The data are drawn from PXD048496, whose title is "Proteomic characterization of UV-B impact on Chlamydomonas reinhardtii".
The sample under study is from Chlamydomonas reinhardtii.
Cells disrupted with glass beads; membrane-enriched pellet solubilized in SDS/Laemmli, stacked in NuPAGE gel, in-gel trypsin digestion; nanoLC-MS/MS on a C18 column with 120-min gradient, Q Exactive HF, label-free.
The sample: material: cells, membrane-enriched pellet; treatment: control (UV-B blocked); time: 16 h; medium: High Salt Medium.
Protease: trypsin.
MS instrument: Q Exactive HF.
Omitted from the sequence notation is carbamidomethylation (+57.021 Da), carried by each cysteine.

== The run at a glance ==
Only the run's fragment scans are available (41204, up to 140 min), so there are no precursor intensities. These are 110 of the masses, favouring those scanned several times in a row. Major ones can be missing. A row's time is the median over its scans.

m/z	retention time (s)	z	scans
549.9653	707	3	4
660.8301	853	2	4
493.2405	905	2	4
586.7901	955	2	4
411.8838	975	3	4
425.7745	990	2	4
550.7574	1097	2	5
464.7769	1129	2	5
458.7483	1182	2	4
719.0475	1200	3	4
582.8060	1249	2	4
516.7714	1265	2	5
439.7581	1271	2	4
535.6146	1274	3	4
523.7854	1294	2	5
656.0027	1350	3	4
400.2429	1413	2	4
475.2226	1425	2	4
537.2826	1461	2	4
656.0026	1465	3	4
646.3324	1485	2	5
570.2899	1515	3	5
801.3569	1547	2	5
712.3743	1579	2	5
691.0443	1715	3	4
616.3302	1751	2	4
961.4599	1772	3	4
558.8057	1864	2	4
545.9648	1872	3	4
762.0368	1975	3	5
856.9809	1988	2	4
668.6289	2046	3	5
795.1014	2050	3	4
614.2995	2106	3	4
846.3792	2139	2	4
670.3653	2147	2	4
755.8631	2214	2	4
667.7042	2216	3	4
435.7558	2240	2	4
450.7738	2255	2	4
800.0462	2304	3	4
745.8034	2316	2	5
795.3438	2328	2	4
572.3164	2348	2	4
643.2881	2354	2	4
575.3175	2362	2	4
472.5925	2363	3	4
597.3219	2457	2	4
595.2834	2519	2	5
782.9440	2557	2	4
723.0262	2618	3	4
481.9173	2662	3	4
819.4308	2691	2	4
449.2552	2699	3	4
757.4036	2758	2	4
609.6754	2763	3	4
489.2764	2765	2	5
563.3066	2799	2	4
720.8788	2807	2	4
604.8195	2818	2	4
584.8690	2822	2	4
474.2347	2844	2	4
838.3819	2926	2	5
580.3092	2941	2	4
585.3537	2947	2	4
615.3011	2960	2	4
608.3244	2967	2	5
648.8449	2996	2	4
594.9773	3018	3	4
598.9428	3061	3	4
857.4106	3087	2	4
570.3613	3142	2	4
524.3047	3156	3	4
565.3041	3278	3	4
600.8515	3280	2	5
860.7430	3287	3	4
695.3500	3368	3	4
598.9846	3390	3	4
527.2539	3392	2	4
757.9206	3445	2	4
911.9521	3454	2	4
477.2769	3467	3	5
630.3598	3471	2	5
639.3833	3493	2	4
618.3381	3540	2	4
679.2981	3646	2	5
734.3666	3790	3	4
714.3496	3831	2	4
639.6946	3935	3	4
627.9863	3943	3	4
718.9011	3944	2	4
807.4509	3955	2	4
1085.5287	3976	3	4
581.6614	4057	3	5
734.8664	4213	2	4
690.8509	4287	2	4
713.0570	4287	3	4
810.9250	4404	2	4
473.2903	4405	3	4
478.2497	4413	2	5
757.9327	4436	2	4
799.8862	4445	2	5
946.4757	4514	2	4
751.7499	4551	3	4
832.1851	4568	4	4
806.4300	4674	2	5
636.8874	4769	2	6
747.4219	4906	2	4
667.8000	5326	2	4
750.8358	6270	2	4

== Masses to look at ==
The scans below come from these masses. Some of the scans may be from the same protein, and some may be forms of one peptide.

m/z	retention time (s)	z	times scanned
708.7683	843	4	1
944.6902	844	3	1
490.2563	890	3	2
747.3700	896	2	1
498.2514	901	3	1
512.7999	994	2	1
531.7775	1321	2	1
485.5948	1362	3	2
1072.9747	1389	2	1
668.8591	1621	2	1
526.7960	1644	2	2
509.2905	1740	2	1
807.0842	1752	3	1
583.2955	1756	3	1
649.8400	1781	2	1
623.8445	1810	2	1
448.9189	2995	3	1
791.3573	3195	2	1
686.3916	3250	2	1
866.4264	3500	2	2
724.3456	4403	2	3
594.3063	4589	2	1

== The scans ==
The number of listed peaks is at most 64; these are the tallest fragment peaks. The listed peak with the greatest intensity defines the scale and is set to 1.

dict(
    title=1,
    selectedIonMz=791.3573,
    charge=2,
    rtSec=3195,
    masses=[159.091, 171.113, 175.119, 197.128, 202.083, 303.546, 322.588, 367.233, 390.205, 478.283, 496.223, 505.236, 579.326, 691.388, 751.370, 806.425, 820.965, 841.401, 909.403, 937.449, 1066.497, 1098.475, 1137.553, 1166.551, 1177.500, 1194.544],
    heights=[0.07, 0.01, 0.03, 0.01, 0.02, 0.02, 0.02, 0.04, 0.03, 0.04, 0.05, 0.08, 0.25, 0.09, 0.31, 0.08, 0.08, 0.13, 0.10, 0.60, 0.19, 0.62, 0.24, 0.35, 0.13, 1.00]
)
Sequence: NSWGAEWGDAGYIR
Confidence in the match: 99%
Explained peaks: y1 +R at 175.119, y5 at 579.326, y7 +GD at 751.370, y8 +W at 937.449, y9 +E at 1066.497, y10 +A at 1137.553, y11 +G at 1194.544, b2 +NS at 202.083, immonium W at 159.091

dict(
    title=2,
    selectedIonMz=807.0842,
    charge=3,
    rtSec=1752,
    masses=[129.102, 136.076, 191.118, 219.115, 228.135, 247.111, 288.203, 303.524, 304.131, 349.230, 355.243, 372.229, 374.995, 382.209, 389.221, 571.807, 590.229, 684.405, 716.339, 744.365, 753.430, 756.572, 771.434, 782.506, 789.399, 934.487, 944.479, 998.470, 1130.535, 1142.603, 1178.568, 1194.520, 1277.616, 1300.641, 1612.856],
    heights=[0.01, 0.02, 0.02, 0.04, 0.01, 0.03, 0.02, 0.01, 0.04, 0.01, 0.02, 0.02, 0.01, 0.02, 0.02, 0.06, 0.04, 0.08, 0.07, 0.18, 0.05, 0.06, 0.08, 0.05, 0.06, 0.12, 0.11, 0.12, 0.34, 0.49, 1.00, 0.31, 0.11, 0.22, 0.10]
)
Sequence: RVVTIDSYEDVPENDEVALKK
Confidence in the match: 90%
Explained peaks: y10 at 1142.603, y10^2 at 571.807, b3 +RVV at 355.243, b6 +TID at 684.405, b7 +S at 771.434, b8 +Y at 934.487, b10 +ED at 1178.568, b11 +V at 1277.616, y1-H2O at 129.102, b7-H2O at 753.430, immonium Y at 136.076

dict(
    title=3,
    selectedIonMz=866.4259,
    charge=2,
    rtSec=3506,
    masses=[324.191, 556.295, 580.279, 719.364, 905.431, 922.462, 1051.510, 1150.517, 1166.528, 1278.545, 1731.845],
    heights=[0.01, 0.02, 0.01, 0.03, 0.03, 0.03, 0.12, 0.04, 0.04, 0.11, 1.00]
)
Sequence: (pyro)-QVLIEDEWYNRQR
Confidence in the match: 90%
Explained peaks: y6 at 922.462, y7 +E at 1051.510, y8 +D at 1166.528, b3 +(pyro)-QVL at 324.191, y4-NH3 at 556.295, y5-NH3 at 719.364, y6-NH3 at 905.431, y9-NH3 at 1278.545, parent at 1731.845

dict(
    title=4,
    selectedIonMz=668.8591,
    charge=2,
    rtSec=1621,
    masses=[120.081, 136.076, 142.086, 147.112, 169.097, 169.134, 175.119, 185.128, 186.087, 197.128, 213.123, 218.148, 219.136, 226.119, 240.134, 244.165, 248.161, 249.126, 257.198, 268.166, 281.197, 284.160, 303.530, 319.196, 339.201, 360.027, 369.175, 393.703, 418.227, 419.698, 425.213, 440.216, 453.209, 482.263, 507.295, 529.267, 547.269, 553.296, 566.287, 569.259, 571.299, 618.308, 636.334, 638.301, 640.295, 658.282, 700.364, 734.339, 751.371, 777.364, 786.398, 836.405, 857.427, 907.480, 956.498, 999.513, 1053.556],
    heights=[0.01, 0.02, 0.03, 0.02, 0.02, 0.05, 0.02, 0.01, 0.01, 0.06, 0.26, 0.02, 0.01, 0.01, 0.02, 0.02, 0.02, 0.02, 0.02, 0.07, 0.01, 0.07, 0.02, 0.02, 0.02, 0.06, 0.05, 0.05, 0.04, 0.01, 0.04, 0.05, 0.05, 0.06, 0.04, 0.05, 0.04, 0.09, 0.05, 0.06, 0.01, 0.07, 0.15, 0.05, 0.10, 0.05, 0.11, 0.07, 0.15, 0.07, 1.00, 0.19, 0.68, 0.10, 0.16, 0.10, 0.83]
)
Sequence: no peptide assigned

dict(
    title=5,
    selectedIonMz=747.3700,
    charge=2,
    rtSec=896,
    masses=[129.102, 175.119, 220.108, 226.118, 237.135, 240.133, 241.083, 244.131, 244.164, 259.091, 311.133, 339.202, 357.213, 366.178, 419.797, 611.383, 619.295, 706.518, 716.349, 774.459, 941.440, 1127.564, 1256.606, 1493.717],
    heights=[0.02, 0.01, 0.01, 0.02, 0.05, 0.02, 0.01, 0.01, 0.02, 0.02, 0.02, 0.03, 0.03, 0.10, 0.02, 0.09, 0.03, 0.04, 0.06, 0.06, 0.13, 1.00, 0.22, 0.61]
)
Sequence: VHEPGEVAEADLAR with an M+1 precursor
Confidence in the match: 45%
Explained peaks: y1 +R at 175.119, y11 at 1127.564, y12 +E at 1256.606, b2 +VH at 237.135, b3 +E at 366.178

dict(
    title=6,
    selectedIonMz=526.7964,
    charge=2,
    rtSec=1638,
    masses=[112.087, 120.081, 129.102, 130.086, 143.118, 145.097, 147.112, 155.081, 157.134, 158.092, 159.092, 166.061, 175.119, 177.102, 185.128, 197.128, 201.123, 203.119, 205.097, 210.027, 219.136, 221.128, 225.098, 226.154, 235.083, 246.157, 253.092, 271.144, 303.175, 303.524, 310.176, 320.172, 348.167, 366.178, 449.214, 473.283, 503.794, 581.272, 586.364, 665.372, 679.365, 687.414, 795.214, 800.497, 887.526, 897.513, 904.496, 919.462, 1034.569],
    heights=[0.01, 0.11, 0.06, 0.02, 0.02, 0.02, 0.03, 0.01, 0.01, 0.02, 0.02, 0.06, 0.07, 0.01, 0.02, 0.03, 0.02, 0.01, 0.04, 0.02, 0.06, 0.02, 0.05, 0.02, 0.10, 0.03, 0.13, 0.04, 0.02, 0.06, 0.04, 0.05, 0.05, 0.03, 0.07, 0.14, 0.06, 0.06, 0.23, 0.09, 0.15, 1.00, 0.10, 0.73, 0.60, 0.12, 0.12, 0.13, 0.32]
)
Sequence: (fo)-HSITIGLAGR
Confidence in the match: 90%
Explained peaks: y1 +R at 175.119, y3 +AG at 303.175, y5 +GL at 473.283, y6 +I at 586.364, y7 +T at 687.414, y8 +I at 800.497, y9 +S at 887.526, b1 +(fo)-H at 166.061, b2 +S at 253.092, b3 +I at 366.178, y1-NH3 at 158.092, b2-H2O at 235.083, b3-H2O at 348.167, b4-H2O at 449.214, a2 at 225.098, int(LA-CO) at 157.134, int(LA) at 185.128, int(SI) at 201.123, immonium R-NH3 at 112.087

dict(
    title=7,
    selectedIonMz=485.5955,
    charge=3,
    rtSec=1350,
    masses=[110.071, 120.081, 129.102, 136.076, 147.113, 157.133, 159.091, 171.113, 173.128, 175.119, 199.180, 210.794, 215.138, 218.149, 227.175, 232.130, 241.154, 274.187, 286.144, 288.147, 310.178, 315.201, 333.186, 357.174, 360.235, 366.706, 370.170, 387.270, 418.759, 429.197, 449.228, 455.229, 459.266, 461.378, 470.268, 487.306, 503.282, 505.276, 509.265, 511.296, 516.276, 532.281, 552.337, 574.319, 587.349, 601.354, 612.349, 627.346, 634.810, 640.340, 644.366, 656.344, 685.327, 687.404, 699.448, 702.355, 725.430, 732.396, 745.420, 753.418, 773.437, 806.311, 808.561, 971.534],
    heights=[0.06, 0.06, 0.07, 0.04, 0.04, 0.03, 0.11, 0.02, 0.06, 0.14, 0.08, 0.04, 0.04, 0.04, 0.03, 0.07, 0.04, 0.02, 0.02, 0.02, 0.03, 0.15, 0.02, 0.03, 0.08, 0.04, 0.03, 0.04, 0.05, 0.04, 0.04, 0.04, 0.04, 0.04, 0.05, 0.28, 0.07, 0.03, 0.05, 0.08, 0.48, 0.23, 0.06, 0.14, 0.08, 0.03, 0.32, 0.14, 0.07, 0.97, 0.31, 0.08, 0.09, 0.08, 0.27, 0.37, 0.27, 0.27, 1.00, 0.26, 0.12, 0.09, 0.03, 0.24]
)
Sequence: RIPSGELWGGSPAK
Confidence in the match: 99%
Explained peaks: y1 +K at 147.113, y2 +A at 218.149, y3 +P at 315.201, y6 +GGS at 516.276, y7 +W at 702.355, b5 at 511.296, b6 +E at 640.340, b7 +L at 753.418, y1-H2O at 129.102, y7-NH3 at 685.327, b3-H2O^2 at 175.119, a7 at 725.430, immonium W at 159.091

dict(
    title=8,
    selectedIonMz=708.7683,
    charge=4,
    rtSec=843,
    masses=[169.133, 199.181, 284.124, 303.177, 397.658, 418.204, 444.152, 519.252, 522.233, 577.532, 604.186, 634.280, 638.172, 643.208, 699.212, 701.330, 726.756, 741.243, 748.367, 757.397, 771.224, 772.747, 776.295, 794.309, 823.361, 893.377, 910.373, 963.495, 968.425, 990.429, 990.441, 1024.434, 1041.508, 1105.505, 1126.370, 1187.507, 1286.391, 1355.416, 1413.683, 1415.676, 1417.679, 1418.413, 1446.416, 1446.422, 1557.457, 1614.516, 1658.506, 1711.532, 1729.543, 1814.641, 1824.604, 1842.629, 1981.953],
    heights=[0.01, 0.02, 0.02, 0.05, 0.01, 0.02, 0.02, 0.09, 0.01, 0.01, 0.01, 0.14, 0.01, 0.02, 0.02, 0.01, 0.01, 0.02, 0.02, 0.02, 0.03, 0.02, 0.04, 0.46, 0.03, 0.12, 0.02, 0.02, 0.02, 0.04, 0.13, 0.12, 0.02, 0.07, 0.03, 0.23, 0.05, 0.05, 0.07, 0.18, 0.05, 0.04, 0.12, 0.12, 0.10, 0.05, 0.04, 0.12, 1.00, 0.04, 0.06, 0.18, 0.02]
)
Sequence: ATCCDDHEHCCPADLPVCDTDAGR
Confidence in the match: 99%
Explained peaks: y3 +AGR at 303.177, y4 +D at 418.204, y5 +T at 519.252, y6 +D at 634.280, y7 +C at 794.309, y7^2 at 397.658, y8 +V at 893.377, y9 +P at 990.429, b9 at 1126.370, b10 +C at 1286.391, b11 +C at 1446.422, b13 +PA at 1614.516, b14 +D at 1729.543, b15 +L at 1842.629, y7-H2O at 776.295, b14-H2O at 1711.532, b15-H2O at 1824.604, a15 at 1814.641, int(PAD) at 284.124, int(CPAD) at 444.152

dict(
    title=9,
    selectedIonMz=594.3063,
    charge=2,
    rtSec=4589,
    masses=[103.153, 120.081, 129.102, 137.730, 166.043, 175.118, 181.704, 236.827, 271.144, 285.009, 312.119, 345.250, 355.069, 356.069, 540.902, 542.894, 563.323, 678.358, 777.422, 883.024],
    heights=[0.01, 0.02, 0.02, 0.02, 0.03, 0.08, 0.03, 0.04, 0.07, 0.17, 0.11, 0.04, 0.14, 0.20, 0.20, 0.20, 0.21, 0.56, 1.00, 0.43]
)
Sequence: (pyro)-QAEVVDQIFR
Confidence in the match: 99%
Explained peaks: y1 +R at 175.118, y4 +QIF at 563.323, y5 +D at 678.358, y6 +V at 777.422, b3 +(pyro)-QAE at 312.119, immonium F at 120.081

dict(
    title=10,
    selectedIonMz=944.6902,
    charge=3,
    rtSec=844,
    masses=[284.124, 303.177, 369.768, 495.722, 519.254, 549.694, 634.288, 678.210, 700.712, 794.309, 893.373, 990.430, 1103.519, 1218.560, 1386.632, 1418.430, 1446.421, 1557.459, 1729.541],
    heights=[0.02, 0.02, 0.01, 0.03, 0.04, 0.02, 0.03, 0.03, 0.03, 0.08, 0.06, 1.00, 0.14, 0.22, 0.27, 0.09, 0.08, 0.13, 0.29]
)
Same neutral mass as scan 8, in a different charge state and at about the same time. The peaks in common include that scan's b11, b14, y3, y5, y6, y7, y8 and y9.
Sequence: ATCCDDHEHCCPADLPVCDTDAGR
Confidence in the match: 90%
Explained peaks: y3 +AGR at 303.177, y5 +TD at 519.254, y6 +D at 634.288, y7 +C at 794.309, y8 +V at 893.373, y9 +P at 990.430, y9^2 at 495.722, y10 +L at 1103.519, y11 +D at 1218.560, y13 +PA at 1386.632, b11 at 1446.421, b14 +PAD at 1729.541, a11 at 1418.430, int(PAD) at 284.124

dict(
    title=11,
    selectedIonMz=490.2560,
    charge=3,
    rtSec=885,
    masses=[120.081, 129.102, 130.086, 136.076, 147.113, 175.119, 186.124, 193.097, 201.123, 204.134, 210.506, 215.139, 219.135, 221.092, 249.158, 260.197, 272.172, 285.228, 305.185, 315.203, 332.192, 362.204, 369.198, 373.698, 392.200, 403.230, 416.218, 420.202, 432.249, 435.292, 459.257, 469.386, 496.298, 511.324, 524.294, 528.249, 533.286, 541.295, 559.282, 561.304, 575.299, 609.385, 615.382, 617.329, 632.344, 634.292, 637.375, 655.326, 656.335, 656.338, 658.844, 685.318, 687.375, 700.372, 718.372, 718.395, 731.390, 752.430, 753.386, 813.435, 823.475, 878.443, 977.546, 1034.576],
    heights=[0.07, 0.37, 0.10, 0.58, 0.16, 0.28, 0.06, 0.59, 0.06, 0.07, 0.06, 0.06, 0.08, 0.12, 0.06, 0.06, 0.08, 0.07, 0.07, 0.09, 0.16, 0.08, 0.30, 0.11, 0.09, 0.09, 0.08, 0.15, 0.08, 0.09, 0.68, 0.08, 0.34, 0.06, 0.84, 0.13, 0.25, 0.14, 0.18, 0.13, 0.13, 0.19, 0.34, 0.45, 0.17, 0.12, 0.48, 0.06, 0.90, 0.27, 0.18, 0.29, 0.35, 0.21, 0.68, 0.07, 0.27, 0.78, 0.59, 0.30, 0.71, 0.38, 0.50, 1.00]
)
Sequence: GYVDPNAHLVNAAK
Confidence in the match: 98%
Explained peaks: y1 +K at 147.113, y4 +NAA at 403.230, y6 +LV at 615.382, y7 +H at 752.430, y8 +A at 823.475, y10 +PN at 1034.576, y11^2 +D at 575.299, b2 +GY at 221.092, y1-H2O at 129.102, y1-NH3 at 130.086, y2-NH3 at 201.123, a2 at 193.097, int(PNAHL) at 533.286, immonium Y at 136.076

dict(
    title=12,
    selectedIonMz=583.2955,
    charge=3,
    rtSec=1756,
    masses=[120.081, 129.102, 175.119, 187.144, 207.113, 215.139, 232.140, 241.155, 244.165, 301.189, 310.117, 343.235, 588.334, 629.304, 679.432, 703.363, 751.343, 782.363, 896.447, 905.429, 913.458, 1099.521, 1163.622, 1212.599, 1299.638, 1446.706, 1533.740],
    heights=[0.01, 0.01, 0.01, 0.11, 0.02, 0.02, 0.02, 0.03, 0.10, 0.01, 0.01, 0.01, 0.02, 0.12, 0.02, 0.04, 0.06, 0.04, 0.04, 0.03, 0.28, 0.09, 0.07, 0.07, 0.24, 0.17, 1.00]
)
Sequence: TLSFSIADGARPGNEGR
Confidence in the match: 99%
Explained peaks: y1 +R at 175.119, y2 +G at 232.140, y6 at 629.304, y9 +GAR at 913.458, y11 +AD at 1099.521, y12 +I at 1212.599, y13 +S at 1299.638, y14 +F at 1446.706, y15 +S at 1533.740, b2 +TL at 215.139, a2 at 187.144, immonium F at 120.081

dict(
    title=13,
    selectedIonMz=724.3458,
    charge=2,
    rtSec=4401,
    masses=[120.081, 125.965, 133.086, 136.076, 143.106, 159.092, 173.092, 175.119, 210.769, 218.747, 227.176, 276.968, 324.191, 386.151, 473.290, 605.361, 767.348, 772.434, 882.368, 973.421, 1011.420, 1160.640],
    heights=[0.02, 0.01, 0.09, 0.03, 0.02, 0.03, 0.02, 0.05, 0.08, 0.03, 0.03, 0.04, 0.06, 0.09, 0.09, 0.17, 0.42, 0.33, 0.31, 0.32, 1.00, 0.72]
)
Against scan 3, the neutral mass is about 284.16 Da lighter. Recurring here: scan 3's b3. Moved by the same mass: that scan's y7 to 767.348 (y5 here), y8 to 882.368 (y6 here).
Sequence: (pyro)-QVLIEDEWYNR
Confidence in the match: 99%
Explained peaks: y1 +R at 175.119, y5 at 767.348, y6 +D at 882.368, y7 +E at 1011.420, b3 +(pyro)-QVL at 324.191, int(LI) at 227.176, immonium Y at 136.076, immonium W at 159.092

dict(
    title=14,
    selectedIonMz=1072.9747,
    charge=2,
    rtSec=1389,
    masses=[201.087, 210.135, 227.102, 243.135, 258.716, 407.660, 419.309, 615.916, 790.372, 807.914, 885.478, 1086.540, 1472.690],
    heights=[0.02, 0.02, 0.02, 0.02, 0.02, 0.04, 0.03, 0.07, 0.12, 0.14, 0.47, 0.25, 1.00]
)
Sequence: EALEDDPECSNPETQALAR
Confidence in the match: 60%
Explained peaks: y8 at 885.478, y10 +SN at 1086.540, y13 +PEC at 1472.690, b2 +EA at 201.087, int(PE) at 227.102, int(LE) at 243.135

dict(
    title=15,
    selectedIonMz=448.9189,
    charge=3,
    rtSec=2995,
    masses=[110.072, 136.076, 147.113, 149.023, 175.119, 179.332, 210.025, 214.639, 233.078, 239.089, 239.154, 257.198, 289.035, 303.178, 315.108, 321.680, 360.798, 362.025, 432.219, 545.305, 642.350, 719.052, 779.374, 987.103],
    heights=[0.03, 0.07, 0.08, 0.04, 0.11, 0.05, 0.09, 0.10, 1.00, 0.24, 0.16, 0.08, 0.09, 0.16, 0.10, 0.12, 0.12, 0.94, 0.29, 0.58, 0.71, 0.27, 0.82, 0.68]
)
Sequence: FKWGALPLEQR
Confidence in the match: 99%
Explained peaks: y1 +R at 175.119, y2 +Q at 303.178, y3 +E at 432.219, y4 +L at 545.305, y5 +P at 642.350, y5^2 at 321.680

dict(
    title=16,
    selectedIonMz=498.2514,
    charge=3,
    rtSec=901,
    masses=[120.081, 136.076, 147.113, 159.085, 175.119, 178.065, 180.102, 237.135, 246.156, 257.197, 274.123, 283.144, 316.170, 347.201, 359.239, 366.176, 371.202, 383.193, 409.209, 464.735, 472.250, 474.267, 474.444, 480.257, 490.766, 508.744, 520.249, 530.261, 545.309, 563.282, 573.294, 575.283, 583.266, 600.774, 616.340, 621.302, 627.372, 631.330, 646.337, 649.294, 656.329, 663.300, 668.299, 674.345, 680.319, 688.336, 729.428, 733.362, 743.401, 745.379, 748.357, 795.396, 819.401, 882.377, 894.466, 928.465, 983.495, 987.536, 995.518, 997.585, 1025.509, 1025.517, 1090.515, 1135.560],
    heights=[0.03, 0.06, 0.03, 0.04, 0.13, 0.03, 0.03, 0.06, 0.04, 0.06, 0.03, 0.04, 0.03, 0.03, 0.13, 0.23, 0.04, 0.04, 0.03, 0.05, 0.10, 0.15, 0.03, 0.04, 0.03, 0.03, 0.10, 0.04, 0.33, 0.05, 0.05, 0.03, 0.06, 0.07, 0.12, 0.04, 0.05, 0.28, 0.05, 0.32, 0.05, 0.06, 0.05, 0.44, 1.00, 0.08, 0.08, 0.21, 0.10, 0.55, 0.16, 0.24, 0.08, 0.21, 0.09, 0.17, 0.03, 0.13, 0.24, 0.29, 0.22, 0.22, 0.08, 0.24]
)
Sequence: VHEPGEVAEADLAR
Confidence in the match: 99%
Explained peaks: y1 +R at 175.119, y2 +A at 246.156, y3 +L at 359.239, y4 +D at 474.267, y5 +A at 545.309, y6 +E at 674.345, y7 +A at 745.379, b2 +VH at 237.135, b3 +E at 366.176, b5 +PG at 520.249, b6 +E at 649.294, b7 +V at 748.357, b8 +A at 819.401, y6-H2O at 656.329, y13-H2O^2 at 688.336, a6 at 621.302, int(PGEV) at 383.193

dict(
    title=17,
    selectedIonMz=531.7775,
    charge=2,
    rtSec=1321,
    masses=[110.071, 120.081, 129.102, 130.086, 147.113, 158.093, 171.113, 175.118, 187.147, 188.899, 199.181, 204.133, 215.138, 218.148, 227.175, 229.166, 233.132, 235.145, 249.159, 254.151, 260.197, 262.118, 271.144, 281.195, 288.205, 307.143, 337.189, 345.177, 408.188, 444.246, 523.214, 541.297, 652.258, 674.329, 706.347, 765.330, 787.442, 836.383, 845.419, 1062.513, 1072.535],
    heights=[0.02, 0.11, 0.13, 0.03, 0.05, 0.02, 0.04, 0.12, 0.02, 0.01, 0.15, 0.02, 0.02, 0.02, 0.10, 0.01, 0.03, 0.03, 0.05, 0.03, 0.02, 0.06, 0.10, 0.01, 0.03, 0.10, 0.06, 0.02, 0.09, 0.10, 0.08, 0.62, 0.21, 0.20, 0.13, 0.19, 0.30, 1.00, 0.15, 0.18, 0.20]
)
Sequence: LLALEDTCK
Confidence in the match: 99%
Explained peaks: y1 +K at 147.113, y2 +C at 307.143, y3 +T at 408.188, y4 +D at 523.214, y5 +E at 652.258, y6 +L at 765.330, y7 +A at 836.383, b2 +LL at 227.175, y1-H2O at 129.102, y1-NH3 at 130.086, a2 at 199.181

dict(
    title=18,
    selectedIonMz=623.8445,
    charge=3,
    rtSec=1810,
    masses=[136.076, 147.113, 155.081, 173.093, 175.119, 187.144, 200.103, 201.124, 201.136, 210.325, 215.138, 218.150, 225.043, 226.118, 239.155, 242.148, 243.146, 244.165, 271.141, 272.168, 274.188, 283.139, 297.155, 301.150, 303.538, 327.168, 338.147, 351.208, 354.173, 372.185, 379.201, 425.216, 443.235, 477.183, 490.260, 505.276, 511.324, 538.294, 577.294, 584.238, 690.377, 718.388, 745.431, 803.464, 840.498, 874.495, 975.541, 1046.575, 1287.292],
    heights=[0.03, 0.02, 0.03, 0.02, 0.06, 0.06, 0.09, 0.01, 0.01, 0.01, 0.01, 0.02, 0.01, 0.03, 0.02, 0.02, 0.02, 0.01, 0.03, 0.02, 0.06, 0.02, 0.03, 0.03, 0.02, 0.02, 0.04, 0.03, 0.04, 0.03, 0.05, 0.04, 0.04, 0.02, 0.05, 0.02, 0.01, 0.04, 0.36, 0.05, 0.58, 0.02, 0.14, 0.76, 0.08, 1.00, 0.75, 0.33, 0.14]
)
Sequence: not identified
Seems to contain ions of: GAAATALLSSEVR, 2+, precursor 623.34. Ions: y1 at 175.119, b3 at 200.103, b4 at 271.141, y2 at 274.188, b5 at 372.185, y4 at 490.260, y5 at 577.294, y6 at 690.377, y7 at 803.464, y8 at 874.495, y9 at 975.541

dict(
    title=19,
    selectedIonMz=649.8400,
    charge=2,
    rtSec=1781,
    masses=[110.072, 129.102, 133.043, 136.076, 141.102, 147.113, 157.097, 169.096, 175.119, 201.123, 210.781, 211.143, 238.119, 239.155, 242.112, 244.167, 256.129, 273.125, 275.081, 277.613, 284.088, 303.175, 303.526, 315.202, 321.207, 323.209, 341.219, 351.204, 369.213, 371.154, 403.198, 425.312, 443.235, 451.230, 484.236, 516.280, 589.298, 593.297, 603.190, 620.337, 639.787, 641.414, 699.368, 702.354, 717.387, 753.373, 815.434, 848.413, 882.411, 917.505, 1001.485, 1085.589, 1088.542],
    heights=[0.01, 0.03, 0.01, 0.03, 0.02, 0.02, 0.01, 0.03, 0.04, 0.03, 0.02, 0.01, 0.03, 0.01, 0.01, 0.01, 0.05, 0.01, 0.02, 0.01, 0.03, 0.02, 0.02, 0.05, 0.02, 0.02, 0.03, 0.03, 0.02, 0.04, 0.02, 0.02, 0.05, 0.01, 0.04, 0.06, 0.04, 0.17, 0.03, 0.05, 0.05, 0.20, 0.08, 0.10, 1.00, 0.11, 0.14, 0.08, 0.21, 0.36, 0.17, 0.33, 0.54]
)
Against scan 7, the neutral mass is about 156.10 Da lighter. Recurring here: that scan's y1, y3, y6 and y7. Shifted by that mass: scan 7's b6 to 484.236 (b5 here).
Sequence: IPSGELWGGSPAK
Confidence in the match: 99%
Explained peaks: y1 +K at 147.113, y3 +PA at 315.202, y6 +GGS at 516.280, y7 +W at 702.354, y8 +L at 815.434, y11 +SGE at 1088.542, y12^2 +P at 593.297, b2 +IP at 211.143, b5 +SGE at 484.236, y1-H2O at 129.102, y2-NH3 at 201.123, int(SPA-H2O) at 238.119, int(PSG) at 242.112, int(SPA) at 256.129, int(PSGE) at 371.154

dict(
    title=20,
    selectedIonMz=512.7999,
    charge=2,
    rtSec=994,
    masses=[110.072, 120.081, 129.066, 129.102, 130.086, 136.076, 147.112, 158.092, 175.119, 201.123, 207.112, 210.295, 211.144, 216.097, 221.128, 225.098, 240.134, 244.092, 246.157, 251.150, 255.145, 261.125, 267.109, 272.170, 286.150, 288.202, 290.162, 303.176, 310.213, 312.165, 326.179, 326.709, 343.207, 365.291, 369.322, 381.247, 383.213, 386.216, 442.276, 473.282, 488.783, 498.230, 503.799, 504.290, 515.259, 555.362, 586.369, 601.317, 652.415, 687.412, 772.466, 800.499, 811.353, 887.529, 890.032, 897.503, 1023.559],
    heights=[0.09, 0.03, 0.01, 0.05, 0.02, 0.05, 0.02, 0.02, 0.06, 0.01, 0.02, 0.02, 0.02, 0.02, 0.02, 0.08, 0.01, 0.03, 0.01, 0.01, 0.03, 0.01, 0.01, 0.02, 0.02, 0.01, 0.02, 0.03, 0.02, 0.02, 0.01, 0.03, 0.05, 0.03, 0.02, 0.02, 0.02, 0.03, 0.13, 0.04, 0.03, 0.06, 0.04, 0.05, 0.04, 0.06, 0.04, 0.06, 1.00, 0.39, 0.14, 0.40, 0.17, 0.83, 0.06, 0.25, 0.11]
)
Compared with scan 6, the neutral mass is about 27.99 Da lighter. Shared peaks include scan 6's y1, y3, y5, y6, y7, y8 and y9. Moved by the same mass: scan 6's b2 to 225.098.
Sequence: HSITIGLAGR
Confidence in the match: 99%
Explained peaks: y1 +R at 175.119, y3 +AG at 303.176, y5 +GL at 473.282, y6 +I at 586.369, y7 +T at 687.412, y8 +I at 800.499, y9 +S at 887.529, b2 +HS at 225.098, y1-NH3 at 158.092, y3-NH3 at 286.150, parent-H2O^2 at 503.799, parent-NH3^2 at 504.290, int(AG) at 129.066, int(SI) at 201.123, immonium H at 110.072

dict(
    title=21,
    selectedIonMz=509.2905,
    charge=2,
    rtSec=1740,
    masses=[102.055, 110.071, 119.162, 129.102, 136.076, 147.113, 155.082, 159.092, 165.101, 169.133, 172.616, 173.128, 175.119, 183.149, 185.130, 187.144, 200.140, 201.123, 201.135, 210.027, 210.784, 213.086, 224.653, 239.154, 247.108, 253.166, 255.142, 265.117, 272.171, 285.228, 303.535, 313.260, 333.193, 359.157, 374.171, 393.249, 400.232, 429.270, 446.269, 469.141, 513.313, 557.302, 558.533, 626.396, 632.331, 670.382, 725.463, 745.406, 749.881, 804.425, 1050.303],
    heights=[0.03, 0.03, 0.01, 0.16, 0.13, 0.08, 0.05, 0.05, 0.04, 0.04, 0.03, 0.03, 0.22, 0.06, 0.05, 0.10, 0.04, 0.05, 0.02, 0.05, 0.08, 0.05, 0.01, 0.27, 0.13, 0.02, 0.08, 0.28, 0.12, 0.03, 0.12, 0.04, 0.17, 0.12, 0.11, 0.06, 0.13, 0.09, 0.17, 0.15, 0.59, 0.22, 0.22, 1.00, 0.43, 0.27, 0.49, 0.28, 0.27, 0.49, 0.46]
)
Sequence: EYVLLQPR
Confidence in the match: 99%
Explained peaks: y1 +R at 175.119, y2 +P at 272.171, y3 +Q at 400.232, y4 +L at 513.313, y5 +L at 626.396, y6 +V at 725.463, y2-NH3 at 255.142, b3-H2O at 374.171, a1 at 102.055, a2 at 265.117, immonium Y at 136.076

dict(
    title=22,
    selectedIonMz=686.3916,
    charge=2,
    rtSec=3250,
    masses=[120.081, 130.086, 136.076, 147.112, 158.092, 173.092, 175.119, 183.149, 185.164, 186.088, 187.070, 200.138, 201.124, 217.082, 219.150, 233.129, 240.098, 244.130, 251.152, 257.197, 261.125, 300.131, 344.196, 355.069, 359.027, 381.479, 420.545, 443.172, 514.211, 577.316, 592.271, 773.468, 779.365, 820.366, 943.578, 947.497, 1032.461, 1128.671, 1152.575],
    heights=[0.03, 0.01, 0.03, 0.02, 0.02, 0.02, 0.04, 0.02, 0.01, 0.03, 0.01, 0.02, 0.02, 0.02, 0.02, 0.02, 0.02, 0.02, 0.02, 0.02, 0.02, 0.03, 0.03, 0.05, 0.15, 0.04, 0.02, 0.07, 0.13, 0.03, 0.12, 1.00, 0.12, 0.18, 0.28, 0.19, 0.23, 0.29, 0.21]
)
Sequence: TAANAGIPFVVVGR
Confidence in the match: 90%
Explained peaks: y1 +R at 175.119, y7 at 773.468, y9 +GI at 943.578, y11 +NA at 1128.671, b2 +TA at 173.092, b3 +A at 244.130, y1-NH3 at 158.092, int(AN) at 186.088, int(PFV) at 344.196, immonium F at 120.081

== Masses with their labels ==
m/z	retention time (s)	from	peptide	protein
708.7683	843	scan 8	ATCCDDHEHCCPADLPVCDTDAGR	Uncharacterized protein (A0A2K3DFE4)
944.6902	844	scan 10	ATCCDDHEHCCPADLPVCDTDAGR	Uncharacterized protein (A0A2K3DFE4)
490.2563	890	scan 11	GYVDPNAHLVNAAK	RRM domain-containing protein (A0A2K3D6A7)
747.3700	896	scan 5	VHEPGEVAEADLAR with an M+1 precursor (only a guess)	ARID domain-containing protein (A0A2K3D2T6), if the peptide is right
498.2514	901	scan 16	VHEPGEVAEADLAR	ARID domain-containing protein (A0A2K3D2T6)
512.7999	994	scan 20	HSITIGLAGR	RNA helicase (A0A2K3D9L7)
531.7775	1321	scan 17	LLALEDTCK	Inositol polyphosphate multikinase (A8IYR0)
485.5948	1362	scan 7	RIPSGELWGGSPAK	Uncharacterized protein (A8JFK6)
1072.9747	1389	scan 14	EALEDDPECSNPETQALAR (uncertain)	ARID domain-containing protein (A0A2K3D2T6), if the peptide is right
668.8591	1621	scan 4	unlabelled	-
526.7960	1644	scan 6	(fo)-HSITIGLAGR	RNA helicase (A0A2K3D9L7)
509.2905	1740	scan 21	EYVLLQPR	ARID domain-containing protein (A0A2K3D2T6)
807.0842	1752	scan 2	RVVTIDSYEDVPENDEVALKK	Uncharacterized protein (A0A2K3DFE4)
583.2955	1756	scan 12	TLSFSIADGARPGNEGR	Alanine--tRNA ligase (A0A2K3E3Y9)
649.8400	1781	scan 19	IPSGELWGGSPAK	Uncharacterized protein (A8JFK6)
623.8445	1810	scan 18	unlabelled	-
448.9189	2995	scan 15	FKWGALPLEQR	Uncharacterized protein (A8J2W2)
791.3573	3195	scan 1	NSWGAEWGDAGYIR	Uncharacterized protein (A0A2K3DFE4)
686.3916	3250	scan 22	TAANAGIPFVVVGR	Uncharacterized protein (A0A2K3DVL4)
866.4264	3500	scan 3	(pyro)-QVLIEDEWYNRQR	Uncharacterized protein (A8JFK6)
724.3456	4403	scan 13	(pyro)-QVLIEDEWYNR	Uncharacterized protein (A8JFK6)
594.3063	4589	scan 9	(pyro)-QAEVVDQIFR	RING-type E3 ubiquitin transferase (A0A2K3DDL6)

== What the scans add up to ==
- Scans 1, 2, 8 and 10: 3 peptides of Uncharacterized protein (CHLRE_09g407700v5, A0A2K3DFE4). These scans cover residues 238-258, 318-331 and 423-446 of its 501 residues.
- Scans 3, 7, 13 and 19: 4 peptides of Uncharacterized protein (CHLRE_06g293850v5, A8JFK6). These scans cover residues 42-54 and 185-198 of its 279 residues.
- Scans 16 and 21: 2 peptides of ARID domain-containing protein (CHLRE_12g508050v5, A0A2K3D2T6). These scans cover residues 559-566 and 737-750 of its 1663 residues. Scans 5 and 14 may belong here too.